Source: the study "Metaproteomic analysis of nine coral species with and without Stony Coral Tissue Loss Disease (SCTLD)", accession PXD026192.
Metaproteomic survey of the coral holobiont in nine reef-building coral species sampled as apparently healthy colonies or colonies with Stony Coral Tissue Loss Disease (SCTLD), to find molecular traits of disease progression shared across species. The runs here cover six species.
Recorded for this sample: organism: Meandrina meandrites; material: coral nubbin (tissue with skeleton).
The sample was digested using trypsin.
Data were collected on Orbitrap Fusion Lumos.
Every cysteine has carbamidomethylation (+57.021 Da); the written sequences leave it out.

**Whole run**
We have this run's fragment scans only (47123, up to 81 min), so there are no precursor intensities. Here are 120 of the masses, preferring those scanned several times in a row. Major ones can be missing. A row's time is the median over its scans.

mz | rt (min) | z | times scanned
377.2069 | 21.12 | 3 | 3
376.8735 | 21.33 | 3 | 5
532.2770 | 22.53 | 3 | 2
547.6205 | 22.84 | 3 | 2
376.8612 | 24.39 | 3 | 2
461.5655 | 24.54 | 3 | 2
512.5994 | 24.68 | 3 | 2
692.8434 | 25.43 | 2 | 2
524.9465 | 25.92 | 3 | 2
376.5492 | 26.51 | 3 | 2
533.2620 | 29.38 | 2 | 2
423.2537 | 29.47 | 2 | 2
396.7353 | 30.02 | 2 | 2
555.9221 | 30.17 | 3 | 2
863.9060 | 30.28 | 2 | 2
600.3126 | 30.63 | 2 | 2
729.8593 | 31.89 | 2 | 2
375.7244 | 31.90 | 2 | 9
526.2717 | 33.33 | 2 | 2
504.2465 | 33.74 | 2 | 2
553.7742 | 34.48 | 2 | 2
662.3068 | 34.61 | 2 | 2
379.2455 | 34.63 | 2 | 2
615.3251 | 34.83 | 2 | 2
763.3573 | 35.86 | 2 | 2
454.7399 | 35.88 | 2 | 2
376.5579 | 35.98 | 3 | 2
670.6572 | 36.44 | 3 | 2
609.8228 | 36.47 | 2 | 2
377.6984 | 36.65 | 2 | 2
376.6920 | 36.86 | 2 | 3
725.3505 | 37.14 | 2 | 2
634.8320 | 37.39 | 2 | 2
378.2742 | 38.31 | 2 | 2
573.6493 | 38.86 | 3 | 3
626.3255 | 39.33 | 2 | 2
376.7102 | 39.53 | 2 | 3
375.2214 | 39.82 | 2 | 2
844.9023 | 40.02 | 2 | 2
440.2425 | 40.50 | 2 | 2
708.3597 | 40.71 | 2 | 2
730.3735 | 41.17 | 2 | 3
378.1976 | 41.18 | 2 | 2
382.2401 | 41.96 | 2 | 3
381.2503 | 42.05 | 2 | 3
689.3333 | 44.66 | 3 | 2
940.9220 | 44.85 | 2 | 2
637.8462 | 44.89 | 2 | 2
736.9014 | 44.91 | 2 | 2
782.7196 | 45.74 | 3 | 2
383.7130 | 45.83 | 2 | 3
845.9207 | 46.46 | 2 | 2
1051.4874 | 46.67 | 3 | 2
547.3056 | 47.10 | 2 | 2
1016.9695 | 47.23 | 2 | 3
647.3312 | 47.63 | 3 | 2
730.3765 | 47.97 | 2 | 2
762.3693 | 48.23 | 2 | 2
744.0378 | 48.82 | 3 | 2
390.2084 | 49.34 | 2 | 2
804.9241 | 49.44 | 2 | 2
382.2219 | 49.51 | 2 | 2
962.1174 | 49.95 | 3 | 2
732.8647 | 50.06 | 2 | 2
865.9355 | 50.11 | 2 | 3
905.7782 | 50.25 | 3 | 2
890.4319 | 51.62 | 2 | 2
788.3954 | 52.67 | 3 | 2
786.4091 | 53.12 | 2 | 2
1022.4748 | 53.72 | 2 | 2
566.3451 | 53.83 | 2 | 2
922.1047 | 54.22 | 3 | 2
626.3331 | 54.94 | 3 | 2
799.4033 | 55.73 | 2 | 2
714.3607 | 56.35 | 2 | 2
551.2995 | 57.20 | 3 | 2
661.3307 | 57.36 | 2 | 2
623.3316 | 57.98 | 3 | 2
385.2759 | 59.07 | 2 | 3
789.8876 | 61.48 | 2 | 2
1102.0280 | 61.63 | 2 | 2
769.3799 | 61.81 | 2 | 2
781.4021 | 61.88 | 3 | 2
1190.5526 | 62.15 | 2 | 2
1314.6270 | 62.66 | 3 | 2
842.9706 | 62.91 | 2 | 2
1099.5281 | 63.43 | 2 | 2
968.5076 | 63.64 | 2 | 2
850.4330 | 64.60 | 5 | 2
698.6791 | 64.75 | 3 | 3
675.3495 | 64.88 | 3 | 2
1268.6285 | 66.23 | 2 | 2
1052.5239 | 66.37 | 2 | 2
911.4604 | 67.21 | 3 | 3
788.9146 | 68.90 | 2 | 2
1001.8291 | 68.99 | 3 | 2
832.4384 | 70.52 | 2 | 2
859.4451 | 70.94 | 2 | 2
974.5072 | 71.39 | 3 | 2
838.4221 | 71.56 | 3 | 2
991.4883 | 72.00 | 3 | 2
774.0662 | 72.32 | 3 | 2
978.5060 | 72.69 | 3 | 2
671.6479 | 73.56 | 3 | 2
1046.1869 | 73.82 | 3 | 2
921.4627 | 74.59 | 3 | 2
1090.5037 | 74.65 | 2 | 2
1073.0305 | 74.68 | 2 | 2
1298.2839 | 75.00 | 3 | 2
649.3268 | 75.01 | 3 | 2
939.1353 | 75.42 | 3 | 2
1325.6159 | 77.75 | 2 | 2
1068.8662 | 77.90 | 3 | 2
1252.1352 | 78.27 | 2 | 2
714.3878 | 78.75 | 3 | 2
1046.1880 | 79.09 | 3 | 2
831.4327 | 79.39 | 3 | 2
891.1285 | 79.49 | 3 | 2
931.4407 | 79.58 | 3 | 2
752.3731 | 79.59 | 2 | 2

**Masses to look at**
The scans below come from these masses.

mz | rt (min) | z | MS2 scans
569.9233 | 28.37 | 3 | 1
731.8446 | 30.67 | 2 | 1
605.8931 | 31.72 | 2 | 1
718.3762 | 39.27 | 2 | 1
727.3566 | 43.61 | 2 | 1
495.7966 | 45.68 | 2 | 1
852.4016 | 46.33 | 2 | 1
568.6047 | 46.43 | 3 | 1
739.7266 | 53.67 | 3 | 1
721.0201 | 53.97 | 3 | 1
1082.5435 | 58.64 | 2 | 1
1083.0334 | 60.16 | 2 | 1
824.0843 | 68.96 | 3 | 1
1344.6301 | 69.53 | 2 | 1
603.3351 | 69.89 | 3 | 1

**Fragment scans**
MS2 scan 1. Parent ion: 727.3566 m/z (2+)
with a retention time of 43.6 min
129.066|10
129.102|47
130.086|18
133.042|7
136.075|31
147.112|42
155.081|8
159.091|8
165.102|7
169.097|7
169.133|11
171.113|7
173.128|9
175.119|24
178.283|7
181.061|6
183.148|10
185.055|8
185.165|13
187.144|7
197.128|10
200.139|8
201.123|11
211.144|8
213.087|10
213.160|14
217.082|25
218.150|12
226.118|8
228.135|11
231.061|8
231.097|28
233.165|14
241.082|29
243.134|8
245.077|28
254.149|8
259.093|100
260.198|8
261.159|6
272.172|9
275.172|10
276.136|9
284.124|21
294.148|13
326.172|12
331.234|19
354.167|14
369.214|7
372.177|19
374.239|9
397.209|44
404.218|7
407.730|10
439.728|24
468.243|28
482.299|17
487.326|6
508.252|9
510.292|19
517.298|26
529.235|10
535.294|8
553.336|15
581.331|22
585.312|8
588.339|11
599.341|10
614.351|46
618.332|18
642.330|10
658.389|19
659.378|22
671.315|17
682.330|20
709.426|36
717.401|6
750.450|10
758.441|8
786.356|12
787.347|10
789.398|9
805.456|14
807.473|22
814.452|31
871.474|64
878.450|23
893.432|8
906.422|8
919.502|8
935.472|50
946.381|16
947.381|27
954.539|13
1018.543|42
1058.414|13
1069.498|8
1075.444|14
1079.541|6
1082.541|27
Matches:
#1 EEIFGPVM(ox)QIM(ox)K (99%)
Interpreted peaks: 147.11 y1+; 294.15 y2+; 535.29 y4+; 682.33 y5+; 878.45 y7+; 439.73 y7++; 935.47 y8+; 468.24 y8++; 1082.54 y9+; 259.09 b2+; 372.18 b3+; 129.10 y1-H2O+; 130.09 y1-NH3+; 618.33 y5-CH4SO+; 717.40 y6-CH4SO+; 814.45 y7-CH4SO+; 407.73 y7-CH4SO++; 871.47 y8-CH4SO+; 1018.54 y9-CH4SO+; 241.08 b2-H2O+; 354.17 b3-H2O+; 231.10 a2+; 254.15 int GPV; 585.31 int PVM(ox)QI

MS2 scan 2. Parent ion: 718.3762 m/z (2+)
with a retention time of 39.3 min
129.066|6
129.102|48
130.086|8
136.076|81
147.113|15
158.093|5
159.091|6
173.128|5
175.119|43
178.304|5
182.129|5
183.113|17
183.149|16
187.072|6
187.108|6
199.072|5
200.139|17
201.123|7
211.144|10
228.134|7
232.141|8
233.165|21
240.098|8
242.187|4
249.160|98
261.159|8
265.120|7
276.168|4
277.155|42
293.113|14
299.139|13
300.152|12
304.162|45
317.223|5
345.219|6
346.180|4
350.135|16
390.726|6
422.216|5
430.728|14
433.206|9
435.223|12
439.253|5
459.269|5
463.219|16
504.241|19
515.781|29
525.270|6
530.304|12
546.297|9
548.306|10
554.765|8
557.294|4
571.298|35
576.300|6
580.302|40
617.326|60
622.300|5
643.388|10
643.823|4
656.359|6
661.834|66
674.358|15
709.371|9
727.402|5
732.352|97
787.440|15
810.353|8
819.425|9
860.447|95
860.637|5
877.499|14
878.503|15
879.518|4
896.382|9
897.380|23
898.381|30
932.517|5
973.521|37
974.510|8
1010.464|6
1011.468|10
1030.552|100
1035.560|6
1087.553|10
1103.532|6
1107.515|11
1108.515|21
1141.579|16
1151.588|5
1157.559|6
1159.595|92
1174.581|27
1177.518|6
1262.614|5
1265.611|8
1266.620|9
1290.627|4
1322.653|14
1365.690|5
Matches:
#1 LYEGLKDLAEER (99%)
Interpreted peaks: 175.12 y1+; 304.16 y2+; 433.21 y3+; 504.24 y4+; 617.33 y5+; 732.35 y6+; 860.45 y7+; 430.73 y7++; 1030.55 y9+; 515.78 y9++; 1159.60 y10+; 580.30 y10++; 1322.65 y11+; 661.83 y11++; 277.16 b2+; 463.22 b4+; 576.30 b5+; 819.43 b7+; 932.52 b8+; 158.09 y1-NH3+; 422.22 y7-NH3++; 1141.58 y10-H2O+; 571.30 y10-H2O++; 249.16 a2+; 435.22 a4+; 548.31 a5+; 709.37 parent-H2O++; 187.07 int EG; 242.19 int LK; 265.12 int YE-CO; 293.11 int YE; 350.14 int YEG; 136.08 immonium Y

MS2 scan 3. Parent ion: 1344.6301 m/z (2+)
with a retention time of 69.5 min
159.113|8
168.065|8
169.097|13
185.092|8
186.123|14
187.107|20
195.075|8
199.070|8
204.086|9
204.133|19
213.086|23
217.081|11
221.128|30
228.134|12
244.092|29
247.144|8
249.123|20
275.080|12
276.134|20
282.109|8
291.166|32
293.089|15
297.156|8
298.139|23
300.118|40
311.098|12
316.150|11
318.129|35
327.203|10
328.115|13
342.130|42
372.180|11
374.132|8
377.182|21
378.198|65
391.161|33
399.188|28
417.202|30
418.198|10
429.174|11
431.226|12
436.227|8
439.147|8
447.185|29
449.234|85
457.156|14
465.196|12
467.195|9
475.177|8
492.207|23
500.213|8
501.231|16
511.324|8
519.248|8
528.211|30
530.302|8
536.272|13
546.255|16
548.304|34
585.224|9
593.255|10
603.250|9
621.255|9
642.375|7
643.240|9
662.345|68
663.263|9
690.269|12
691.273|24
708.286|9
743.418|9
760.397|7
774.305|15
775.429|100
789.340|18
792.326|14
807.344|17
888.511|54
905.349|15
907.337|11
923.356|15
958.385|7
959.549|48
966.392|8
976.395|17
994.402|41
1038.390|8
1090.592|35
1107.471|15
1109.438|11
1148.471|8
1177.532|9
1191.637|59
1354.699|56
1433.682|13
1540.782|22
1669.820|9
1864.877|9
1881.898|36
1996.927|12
Matches:
#1 VSEVFQDPDHWHSMAIMNIASSGK as its M+2 isotope (70%)
#2 something else (30%)
Interpreted peaks: 204.13 y2+; 291.17 y3+; 378.20 y4+; 449.23 y5+; 187.11 b2+; 316.15 b3+; 186.12 y2-H2O+; 431.23 y5-H2O+; 1177.53 y21-NH3++; 169.10 b2-H2O+; 298.14 b3-H2O+; 159.11 a2+

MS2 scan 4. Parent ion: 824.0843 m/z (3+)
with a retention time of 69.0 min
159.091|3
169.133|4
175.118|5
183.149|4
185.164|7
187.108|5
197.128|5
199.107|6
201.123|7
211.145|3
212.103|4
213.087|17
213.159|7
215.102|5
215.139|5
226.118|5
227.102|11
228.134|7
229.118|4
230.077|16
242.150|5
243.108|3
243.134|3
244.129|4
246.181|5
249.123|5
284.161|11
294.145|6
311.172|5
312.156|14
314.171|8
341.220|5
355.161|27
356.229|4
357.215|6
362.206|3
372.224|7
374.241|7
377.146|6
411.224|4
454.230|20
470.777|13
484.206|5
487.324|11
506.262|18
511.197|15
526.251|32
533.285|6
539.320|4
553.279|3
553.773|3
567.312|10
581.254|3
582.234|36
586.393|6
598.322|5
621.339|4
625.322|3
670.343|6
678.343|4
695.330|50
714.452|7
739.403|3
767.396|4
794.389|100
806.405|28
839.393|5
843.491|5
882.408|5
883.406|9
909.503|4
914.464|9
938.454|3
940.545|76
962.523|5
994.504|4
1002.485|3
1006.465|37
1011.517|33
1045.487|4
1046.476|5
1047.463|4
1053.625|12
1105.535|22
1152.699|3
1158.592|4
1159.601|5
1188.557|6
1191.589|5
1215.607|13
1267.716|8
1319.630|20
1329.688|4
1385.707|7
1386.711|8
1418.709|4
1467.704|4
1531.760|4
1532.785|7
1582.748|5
Matches:
#1 NPVDGDIGAVFGLGFPPFHGGPFR (90%)
Interpreted peaks: 175.12 y1+; 533.29 y5+; 670.34 y6+; 914.46 y8+; 1011.52 y9+; 506.26 y9++; 1158.59 y10+; 1215.61 y11+; 1385.71 y13+; 1532.79 y14+; 994.50 y19++; 212.10 b2+; 311.17 b3+; 839.39 b9+; 938.45 b10+; 294.15 b3-NH3+; 1159.60 y10+ M+1; 1386.71 y13+ M+1

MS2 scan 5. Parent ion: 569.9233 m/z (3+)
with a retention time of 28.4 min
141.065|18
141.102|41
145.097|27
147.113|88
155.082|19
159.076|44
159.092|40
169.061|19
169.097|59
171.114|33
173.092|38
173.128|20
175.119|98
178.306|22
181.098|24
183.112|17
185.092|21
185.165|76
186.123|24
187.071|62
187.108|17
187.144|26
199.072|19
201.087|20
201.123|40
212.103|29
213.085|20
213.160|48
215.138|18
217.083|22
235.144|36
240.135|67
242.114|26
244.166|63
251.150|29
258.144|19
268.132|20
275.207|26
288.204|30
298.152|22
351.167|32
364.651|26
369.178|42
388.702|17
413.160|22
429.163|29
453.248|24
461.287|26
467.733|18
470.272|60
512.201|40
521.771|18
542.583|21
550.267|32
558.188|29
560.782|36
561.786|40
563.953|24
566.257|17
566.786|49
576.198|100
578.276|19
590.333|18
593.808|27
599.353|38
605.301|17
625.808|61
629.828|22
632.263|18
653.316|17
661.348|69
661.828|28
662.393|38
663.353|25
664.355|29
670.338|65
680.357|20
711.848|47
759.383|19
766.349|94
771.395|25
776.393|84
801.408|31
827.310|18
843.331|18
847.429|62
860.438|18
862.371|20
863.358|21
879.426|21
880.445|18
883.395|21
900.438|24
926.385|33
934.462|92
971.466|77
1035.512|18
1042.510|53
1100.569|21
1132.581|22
Matches:
#1 M(ox)PDTDPTASDAEWKK (95%)
Interpreted peaks: 147.11 y1+; 275.21 y2+; 461.29 y3+; 590.33 y4+; 776.39 y6+; 388.70 y6++; 934.46 y8+; 467.73 y8++; 1035.51 y9+; 566.79 y10++; 576.20 b5+; 181.10 b2-CH4SO+; 512.20 b5-CH4SO+; 558.19 b5-H2O+; 159.09 immonium W

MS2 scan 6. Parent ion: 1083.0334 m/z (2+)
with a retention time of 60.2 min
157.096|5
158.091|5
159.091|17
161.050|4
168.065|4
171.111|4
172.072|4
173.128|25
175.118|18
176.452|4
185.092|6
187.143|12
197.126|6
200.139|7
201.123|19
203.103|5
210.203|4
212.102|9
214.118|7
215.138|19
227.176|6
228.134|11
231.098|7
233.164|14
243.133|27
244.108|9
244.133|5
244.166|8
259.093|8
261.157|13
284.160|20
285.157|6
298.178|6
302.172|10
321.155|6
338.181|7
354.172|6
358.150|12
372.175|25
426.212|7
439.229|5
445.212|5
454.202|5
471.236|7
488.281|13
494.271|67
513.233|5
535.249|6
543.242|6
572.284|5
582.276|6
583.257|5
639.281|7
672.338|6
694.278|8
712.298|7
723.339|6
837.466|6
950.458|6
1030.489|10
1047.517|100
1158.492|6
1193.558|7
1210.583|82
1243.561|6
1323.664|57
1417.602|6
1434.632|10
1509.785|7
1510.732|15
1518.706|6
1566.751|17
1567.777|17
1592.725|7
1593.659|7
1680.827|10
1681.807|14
Matches:
#1 IEELNGWIYPNINN(deam)GVYR (98%)
Interpreted peaks: 175.12 y1+; 338.18 y2+; 494.27 y4+; 723.34 y6+; 950.46 y8+; 1047.52 y9+; 1210.58 y10+; 1323.66 y11+; 1566.75 y13+; 243.13 b2+; 372.18 b3+; 158.09 y1-NH3+; 321.16 y2-NH3+; 1030.49 y9-NH3+; 1193.56 y10-NH3+; 582.28 b5-NH3+; 215.14 a2+; 157.10 int GV; 172.07 int NG; 200.14 int LN-CO; 212.10 int PN; 228.13 int LN; 231.10 int EE-CO; 244.11 int GW; 259.09 int EE; 285.16 int LNG; 358.15 int NGW; 439.23 int PNIN; 471.24 int LNGW; 159.09 immonium W

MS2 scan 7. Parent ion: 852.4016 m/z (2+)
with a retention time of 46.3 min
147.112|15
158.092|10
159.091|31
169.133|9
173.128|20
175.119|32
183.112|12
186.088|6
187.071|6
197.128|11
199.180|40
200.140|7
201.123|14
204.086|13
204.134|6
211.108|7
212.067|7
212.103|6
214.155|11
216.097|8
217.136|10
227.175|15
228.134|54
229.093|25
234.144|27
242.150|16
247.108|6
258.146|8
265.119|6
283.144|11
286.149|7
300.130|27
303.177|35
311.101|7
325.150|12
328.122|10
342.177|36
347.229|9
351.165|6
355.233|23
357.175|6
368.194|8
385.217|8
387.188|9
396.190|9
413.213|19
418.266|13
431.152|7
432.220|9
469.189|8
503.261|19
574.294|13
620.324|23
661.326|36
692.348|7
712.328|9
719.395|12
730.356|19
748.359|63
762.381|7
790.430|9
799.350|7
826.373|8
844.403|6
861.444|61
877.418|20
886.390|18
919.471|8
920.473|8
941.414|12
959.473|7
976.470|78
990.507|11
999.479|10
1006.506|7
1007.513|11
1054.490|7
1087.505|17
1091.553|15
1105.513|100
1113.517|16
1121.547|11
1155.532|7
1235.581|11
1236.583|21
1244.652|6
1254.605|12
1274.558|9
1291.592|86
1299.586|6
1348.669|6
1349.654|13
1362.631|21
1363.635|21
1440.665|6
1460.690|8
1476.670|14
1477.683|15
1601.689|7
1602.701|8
Matches:
#1 INNAWEDLSSAAEQR (99%)
Interpreted peaks: 175.12 y1+; 303.18 y2+; 432.22 y3+; 503.26 y4+; 574.29 y5+; 661.33 y6+; 748.36 y7+; 861.44 y8+; 976.47 y9+; 1105.51 y10+; 1291.59 y11+; 1362.63 y12+; 1476.67 y13+; 228.13 b2+; 342.18 b3+; 413.21 b4+; 158.09 y1-NH3+; 286.15 y2-NH3+; 1087.51 y10-H2O+; 1274.56 y11-NH3+; 211.11 b2-NH3+; 325.15 b3-NH3+; 396.19 b4-NH3+; 200.14 a2+; 385.22 a4+; 173.13 int LS-CO; 183.11 int LS-H2O; 186.09 int NA; 201.12 int LS; 229.09 int NN; 300.13 int NNA; 159.09 immonium W; 1363.64 y12+ M+1; 1477.68 y13+ M+1

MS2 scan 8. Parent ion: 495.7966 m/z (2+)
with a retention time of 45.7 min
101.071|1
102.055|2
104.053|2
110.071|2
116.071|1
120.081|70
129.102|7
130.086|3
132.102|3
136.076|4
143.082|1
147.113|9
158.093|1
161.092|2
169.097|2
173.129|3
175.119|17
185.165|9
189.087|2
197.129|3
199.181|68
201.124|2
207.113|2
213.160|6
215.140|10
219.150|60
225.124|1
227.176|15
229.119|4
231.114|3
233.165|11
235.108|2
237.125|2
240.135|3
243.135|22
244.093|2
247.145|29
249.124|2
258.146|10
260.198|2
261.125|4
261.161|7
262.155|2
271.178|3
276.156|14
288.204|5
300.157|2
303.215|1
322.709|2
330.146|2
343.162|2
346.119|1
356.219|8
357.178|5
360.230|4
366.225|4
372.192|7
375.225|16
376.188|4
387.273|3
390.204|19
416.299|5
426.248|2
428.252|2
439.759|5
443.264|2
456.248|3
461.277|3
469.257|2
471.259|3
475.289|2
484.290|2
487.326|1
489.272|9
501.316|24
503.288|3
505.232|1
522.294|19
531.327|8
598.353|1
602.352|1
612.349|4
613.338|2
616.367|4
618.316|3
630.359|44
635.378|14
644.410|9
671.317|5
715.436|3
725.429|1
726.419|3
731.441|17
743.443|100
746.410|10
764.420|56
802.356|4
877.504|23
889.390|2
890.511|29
Matches:
#1 IIEFLDKL (90%)
Interpreted peaks: 132.10 y1+; 260.20 y2+; 375.23 y3+; 635.38 y5+; 764.42 y6+; 877.50 y7+; 227.18 b2+; 356.22 b3+; 503.29 b4+; 616.37 b5+; 746.41 y6-H2O+; 199.18 a2+; 475.29 a4+; 372.19 int IEF-H2O; 376.19 int FLD; 390.20 int IEF; 505.23 int EFLD; 102.06 immonium E; 120.08 immonium F
Further peaks fit a co-eluting peptide: VFLENVIR, charge 2, m/z 495.29; its peaks: 175.12 y1+; 247.15 b2+; 288.20 y2+; 360.23 b3+; 387.27 y3+; 489.27 b4+; 501.32 y4+; 630.36 y5+; 743.44 y6+; 890.51 y7+

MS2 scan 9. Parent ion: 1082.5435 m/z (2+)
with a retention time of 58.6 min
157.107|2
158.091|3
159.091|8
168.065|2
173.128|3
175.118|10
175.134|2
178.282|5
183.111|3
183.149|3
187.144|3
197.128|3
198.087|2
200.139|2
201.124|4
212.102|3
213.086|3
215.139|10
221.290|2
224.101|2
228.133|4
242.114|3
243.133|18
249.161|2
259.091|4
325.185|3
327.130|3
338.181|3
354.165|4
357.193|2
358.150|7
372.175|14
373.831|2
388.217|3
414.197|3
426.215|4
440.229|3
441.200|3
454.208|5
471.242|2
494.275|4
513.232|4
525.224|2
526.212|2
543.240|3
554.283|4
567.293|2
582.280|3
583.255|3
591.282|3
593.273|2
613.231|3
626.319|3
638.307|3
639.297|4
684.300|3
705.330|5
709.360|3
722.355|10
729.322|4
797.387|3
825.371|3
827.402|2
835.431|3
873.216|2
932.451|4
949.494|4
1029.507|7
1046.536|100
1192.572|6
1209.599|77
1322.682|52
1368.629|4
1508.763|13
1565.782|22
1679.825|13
Against scan 6, this peptide measures about 0.98 Da lighter. Recurring here: that scan's b2+, b3+, y1+, y2+ and y4+. Moved by the same mass: scan 6's y6+ to 722.36, y9+ to 1046.54, y10+ to 1209.60, y11+ to 1322.68, y13+ to 1565.78.
Matches:
#1 IEELNGWIYPNINNGVYR (99%)
Interpreted peaks: 175.12 y1+; 338.18 y2+; 494.28 y4+; 722.36 y6+; 1046.54 y9+; 1209.60 y10+; 1322.68 y11+; 1508.76 y12+; 1565.78 y13+; 1679.83 y14+; 243.13 b2+; 372.18 b3+; 157.11 y1-H2O+; 158.09 y1-NH3+; 591.28 y5-NH3+; 705.33 y6-NH3+; 932.45 y8-NH3+; 1029.51 y9-NH3+; 1192.57 y10-NH3+; 354.17 b3-H2O+; 582.28 b5-NH3+; 638.31 b6-H2O+; 639.30 b6-NH3+; 825.37 b7-NH3+; 215.14 a2+; 200.14 int LN-CO; 212.10 int PN; 228.13 int LN; 259.09 int EE; 325.19 int PNI; 357.19 int GWI; 358.15 int NGW; 414.20 int ELNG; 159.09 immonium W

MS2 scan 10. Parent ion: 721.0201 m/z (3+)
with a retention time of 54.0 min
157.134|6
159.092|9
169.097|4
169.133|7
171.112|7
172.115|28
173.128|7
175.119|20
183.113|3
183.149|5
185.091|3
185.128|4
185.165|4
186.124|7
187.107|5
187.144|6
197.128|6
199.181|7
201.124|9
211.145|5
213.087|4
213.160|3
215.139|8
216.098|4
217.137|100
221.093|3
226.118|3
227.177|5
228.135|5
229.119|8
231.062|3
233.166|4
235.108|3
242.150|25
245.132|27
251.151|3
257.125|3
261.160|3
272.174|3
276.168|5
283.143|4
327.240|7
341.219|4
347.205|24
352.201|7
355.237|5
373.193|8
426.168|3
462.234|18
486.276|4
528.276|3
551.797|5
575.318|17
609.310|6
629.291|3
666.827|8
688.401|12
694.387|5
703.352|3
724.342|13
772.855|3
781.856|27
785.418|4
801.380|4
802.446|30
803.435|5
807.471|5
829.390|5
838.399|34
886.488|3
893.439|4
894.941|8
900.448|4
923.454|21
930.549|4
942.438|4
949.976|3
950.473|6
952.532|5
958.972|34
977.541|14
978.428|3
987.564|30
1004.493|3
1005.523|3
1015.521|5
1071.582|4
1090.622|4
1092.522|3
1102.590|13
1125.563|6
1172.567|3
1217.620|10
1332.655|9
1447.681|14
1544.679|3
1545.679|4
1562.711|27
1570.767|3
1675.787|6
Matches:
#1 MIAGLLDDDDDGKNLLDATR (99%)
Interpreted peaks: 175.12 y1+; 276.17 y2+; 347.21 y3+; 462.23 y4+; 575.32 y5+; 688.40 y6+; 802.45 y7+; 930.55 y8+; 987.56 y9+; 1102.59 y10+; 551.80 y10++; 1217.62 y11+; 609.31 y11++; 1332.66 y12+; 666.83 y12++; 1447.68 y13+; 724.34 y13++; 1562.71 y14+; 781.86 y14++; 1675.79 y15+; 838.40 y15++; 894.94 y16++; 923.45 y17++; 958.97 y18++; 1015.52 y19++; 245.13 b2+; 373.19 b4+; 486.28 b5+; 785.42 y7-NH3+; 1544.68 y14-H2O+; 1545.68 y14-NH3+; 772.86 y14-H2O++; 829.39 y15-H2O++; 949.98 y18-H2O++; 217.14 a2+; 157.13 int IA-CO; 171.11 int GL; 185.13 int IA; 186.12 int GK; 199.18 int LL-CO; 201.12 int LD-CO; 227.18 int LL; 228.14 int NL; 229.12 int LD; 231.06 int DD; 242.15 int IAG; 341.22 int NLL; 355.24 int IAGL; 950.47 y18-H2O++ M+1

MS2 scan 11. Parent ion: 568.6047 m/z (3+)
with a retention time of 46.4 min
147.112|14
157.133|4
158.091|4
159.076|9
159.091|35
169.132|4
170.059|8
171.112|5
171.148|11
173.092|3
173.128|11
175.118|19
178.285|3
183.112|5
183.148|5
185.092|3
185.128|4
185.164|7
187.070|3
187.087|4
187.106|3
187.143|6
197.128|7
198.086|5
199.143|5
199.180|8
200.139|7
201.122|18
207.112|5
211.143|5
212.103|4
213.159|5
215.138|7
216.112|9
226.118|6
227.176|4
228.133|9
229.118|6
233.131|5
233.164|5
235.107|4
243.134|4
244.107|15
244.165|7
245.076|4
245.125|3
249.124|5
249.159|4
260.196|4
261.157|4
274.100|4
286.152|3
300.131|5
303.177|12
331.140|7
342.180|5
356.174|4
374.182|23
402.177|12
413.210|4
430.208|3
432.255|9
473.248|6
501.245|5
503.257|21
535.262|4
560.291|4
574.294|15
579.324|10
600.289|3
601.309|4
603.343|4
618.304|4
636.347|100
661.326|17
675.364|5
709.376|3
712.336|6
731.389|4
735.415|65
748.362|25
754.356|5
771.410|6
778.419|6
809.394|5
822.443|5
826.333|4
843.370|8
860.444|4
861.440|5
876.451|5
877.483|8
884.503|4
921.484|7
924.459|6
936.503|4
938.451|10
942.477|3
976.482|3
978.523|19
The same neutral mass as scan 7, at another charge and at about the same time. Shared peaks include that scan's y1+, y2+, y4+, y5+, y6+, y7+, y8+ and y9+.
Matches:
#1 INNAWEDLSSAAEQR (99%)
Interpreted peaks: 175.12 y1+; 303.18 y2+; 503.26 y4+; 574.29 y5+; 661.33 y6+; 748.36 y7+; 861.44 y8+; 976.48 y9+; 228.13 b2+; 342.18 b3+; 413.21 b4+; 843.37 b7+; 158.09 y1-NH3+; 286.15 y2-NH3+; 826.33 b7-NH3+; 938.45 b8-H2O+; 200.14 a2+; 300.13 int NNA; 159.09 immonium W

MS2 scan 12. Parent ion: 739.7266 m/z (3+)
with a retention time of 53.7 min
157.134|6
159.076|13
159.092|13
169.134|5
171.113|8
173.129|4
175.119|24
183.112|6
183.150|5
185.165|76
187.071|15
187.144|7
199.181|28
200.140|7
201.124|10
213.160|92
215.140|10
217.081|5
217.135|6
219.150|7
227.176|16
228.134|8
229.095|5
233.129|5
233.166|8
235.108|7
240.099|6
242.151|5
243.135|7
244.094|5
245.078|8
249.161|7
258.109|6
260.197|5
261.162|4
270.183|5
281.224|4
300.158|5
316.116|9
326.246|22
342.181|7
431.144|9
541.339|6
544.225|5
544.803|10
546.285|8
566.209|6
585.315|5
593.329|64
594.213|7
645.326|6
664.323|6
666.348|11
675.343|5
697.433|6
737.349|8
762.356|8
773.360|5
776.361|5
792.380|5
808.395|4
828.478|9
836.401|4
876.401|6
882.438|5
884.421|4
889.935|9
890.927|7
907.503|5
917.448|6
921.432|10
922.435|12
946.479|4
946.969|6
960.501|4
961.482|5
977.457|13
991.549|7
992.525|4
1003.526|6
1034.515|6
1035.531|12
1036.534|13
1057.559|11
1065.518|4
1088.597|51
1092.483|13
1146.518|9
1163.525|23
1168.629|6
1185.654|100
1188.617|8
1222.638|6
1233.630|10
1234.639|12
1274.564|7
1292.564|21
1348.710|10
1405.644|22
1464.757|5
Matches:
#1 VLIIGDEEYPPYMRPPLSK (99%)
Interpreted peaks: 541.34 y5+; 697.43 y6+; 828.48 y7+; 991.55 y8+; 1088.60 y9+; 544.80 y9++; 1185.65 y10+; 593.33 y10++; 1348.71 y11+; 889.94 y15++; 946.48 y16++; 213.16 b2+; 326.25 b3+; 992.53 b17++; 1168.63 y10-NH3+; 666.35 y11-NH3++; 185.17 a2+; 171.11 int IG; 173.13 int LS-CO; 183.11 int LS-H2O; 199.18 int LI-CO; 201.12 int LS; 217.08 int DE-CO; 227.18 int LI; 245.08 int DE; 431.14 int GDEE; 645.33 int PPYMR
Further peaks fit a co-eluting peptide: DAEQLEQWMATR, charge 2, m/z 739.34; its peaks: 175.12 y1+; 187.07 b2+; 316.12 b3+; 664.32 y5+; 921.43 y7+; 1034.52 y8+

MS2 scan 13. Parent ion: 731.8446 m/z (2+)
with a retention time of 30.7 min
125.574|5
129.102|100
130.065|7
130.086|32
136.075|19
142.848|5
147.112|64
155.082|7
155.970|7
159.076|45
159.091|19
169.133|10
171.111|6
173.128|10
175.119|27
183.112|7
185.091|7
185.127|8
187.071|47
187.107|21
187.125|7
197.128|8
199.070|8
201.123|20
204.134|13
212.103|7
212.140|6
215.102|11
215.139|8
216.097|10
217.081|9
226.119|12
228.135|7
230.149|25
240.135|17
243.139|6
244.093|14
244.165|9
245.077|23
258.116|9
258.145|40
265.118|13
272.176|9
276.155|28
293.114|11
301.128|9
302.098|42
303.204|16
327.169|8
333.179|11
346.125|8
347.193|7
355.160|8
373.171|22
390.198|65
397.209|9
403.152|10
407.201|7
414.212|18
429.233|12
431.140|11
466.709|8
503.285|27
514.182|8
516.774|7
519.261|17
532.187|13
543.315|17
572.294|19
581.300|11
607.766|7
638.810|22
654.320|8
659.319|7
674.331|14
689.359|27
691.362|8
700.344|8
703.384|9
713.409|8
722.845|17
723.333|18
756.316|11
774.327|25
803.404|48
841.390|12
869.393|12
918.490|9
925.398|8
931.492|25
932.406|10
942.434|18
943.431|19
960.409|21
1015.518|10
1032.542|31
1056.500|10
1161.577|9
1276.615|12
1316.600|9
Matches:
#1 DADETKNWINEK (99%)
Interpreted peaks: 147.11 y1+; 276.16 y2+; 390.20 y3+; 503.29 y4+; 689.36 y5+; 803.40 y6+; 931.49 y7+; 1032.54 y8+; 516.77 y8++; 1161.58 y9+; 581.30 y9++; 1276.62 y10+; 638.81 y10++; 674.33 y11++; 187.07 b2+; 302.10 b3+; 431.14 b4+; 532.19 b5+; 774.33 b7+; 960.41 b8+; 129.10 y1-H2O+; 130.09 y1-NH3+; 258.15 y2-H2O+; 373.17 y3-NH3+; 1015.52 y8-NH3+; 572.29 y9-H2O++; 514.18 b5-H2O+; 756.32 b7-H2O+; 159.08 a2+; 932.41 a8+; 722.85 parent-H2O++; 723.33 parent-NH3++; 212.14 int TK-H2O; 216.10 int NE-CO; 217.08 int DE-CO; 228.14 int IN; 230.15 int TK; 244.09 int NE; 245.08 int DE; 301.13 int NW; 346.13 int DET; 414.21 int NWI; 159.09 immonium W

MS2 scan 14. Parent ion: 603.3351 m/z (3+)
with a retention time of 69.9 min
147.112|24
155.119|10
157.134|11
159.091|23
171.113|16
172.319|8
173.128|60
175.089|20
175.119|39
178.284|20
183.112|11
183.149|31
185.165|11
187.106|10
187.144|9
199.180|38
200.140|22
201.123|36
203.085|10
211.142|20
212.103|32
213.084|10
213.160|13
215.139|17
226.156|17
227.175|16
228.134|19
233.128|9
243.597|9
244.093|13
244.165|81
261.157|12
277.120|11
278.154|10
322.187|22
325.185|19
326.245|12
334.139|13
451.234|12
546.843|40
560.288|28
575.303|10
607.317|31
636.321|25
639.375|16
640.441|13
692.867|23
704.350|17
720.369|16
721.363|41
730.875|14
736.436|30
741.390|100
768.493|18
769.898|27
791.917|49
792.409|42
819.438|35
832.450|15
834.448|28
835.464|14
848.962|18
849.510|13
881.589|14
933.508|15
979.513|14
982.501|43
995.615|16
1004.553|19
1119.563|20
Matches:
#1 TVGLGEFIGVLNGVEFR as its M+1 isotope (99%)
Interpreted peaks: 175.12 y1+; 322.19 y2+; 451.23 y3+; 607.32 y5+; 721.36 y6+; 834.45 y7+; 933.51 y8+; 201.12 b2+; 183.11 b2-H2O+; 173.13 a2+

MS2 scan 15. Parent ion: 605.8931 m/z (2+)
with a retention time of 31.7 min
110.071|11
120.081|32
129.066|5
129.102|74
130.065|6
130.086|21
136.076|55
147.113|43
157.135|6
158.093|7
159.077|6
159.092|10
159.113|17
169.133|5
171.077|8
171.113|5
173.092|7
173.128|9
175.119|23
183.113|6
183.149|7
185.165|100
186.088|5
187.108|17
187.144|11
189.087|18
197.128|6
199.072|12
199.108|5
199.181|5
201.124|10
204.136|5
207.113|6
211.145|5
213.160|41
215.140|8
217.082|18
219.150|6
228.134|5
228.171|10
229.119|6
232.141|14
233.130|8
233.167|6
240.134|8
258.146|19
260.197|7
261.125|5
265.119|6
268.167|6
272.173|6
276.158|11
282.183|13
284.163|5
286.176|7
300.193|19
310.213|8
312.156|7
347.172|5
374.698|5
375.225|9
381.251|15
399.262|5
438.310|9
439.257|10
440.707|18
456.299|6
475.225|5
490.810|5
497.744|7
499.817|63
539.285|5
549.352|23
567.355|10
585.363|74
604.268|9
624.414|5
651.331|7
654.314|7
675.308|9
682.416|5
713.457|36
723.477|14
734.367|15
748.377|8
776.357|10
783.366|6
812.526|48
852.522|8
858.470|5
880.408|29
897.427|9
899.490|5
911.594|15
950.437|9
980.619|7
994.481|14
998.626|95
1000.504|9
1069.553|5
Matches:
#1 LVSVVKPIVEK (99%)
Interpreted peaks: 147.11 y1+; 276.16 y2+; 375.23 y3+; 585.36 y5+; 713.46 y6+; 812.53 y7+; 911.59 y8+; 456.30 y8++; 998.63 y9+; 499.82 y9++; 549.35 y10++; 213.16 b2+; 300.19 b3+; 399.26 b4+; 723.48 b7+; 129.10 y1-H2O+; 130.09 y1-NH3+; 258.15 y2-H2O+; 567.36 y5-H2O+; 980.62 y9-H2O+; 490.81 y9-H2O++; 282.18 b3-H2O+; 381.25 b4-H2O+; 185.17 a2+; 159.11 int VS-CO; 183.15 int PI-CO; 187.11 int VS; 201.12 int VE-CO; 211.15 int PI; 228.17 int VK; 229.12 int VE; 268.17 int VSV-H2O; 286.18 int VSV; 310.21 int PIV; 438.31 int VKPI; 439.26 int PIVE

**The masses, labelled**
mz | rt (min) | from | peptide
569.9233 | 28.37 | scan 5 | M(ox)PDTDPTASDAEWKK
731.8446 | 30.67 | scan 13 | DADETKNWINEK
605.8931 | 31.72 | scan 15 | LVSVVKPIVEK
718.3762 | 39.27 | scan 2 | LYEGLKDLAEER
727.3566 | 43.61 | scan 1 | EEIFGPVM(ox)QIM(ox)K
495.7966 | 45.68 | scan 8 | IIEFLDKL
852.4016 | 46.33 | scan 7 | INNAWEDLSSAAEQR
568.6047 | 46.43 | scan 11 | INNAWEDLSSAAEQR
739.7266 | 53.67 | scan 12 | VLIIGDEEYPPYMRPPLSK
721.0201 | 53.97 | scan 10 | MIAGLLDDDDDGKNLLDATR
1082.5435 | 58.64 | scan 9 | IEELNGWIYPNINNGVYR
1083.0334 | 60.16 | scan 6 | IEELNGWIYPNINN(deam)GVYR
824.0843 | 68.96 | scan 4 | NPVDGDIGAVFGLGFPPFHGGPFR
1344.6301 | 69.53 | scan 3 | VSEVFQDPDHWHSMAIMNIASSGK as its M+2 isotope (uncertain)
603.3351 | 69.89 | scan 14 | TVGLGEFIGVLNGVEFR as its M+1 isotope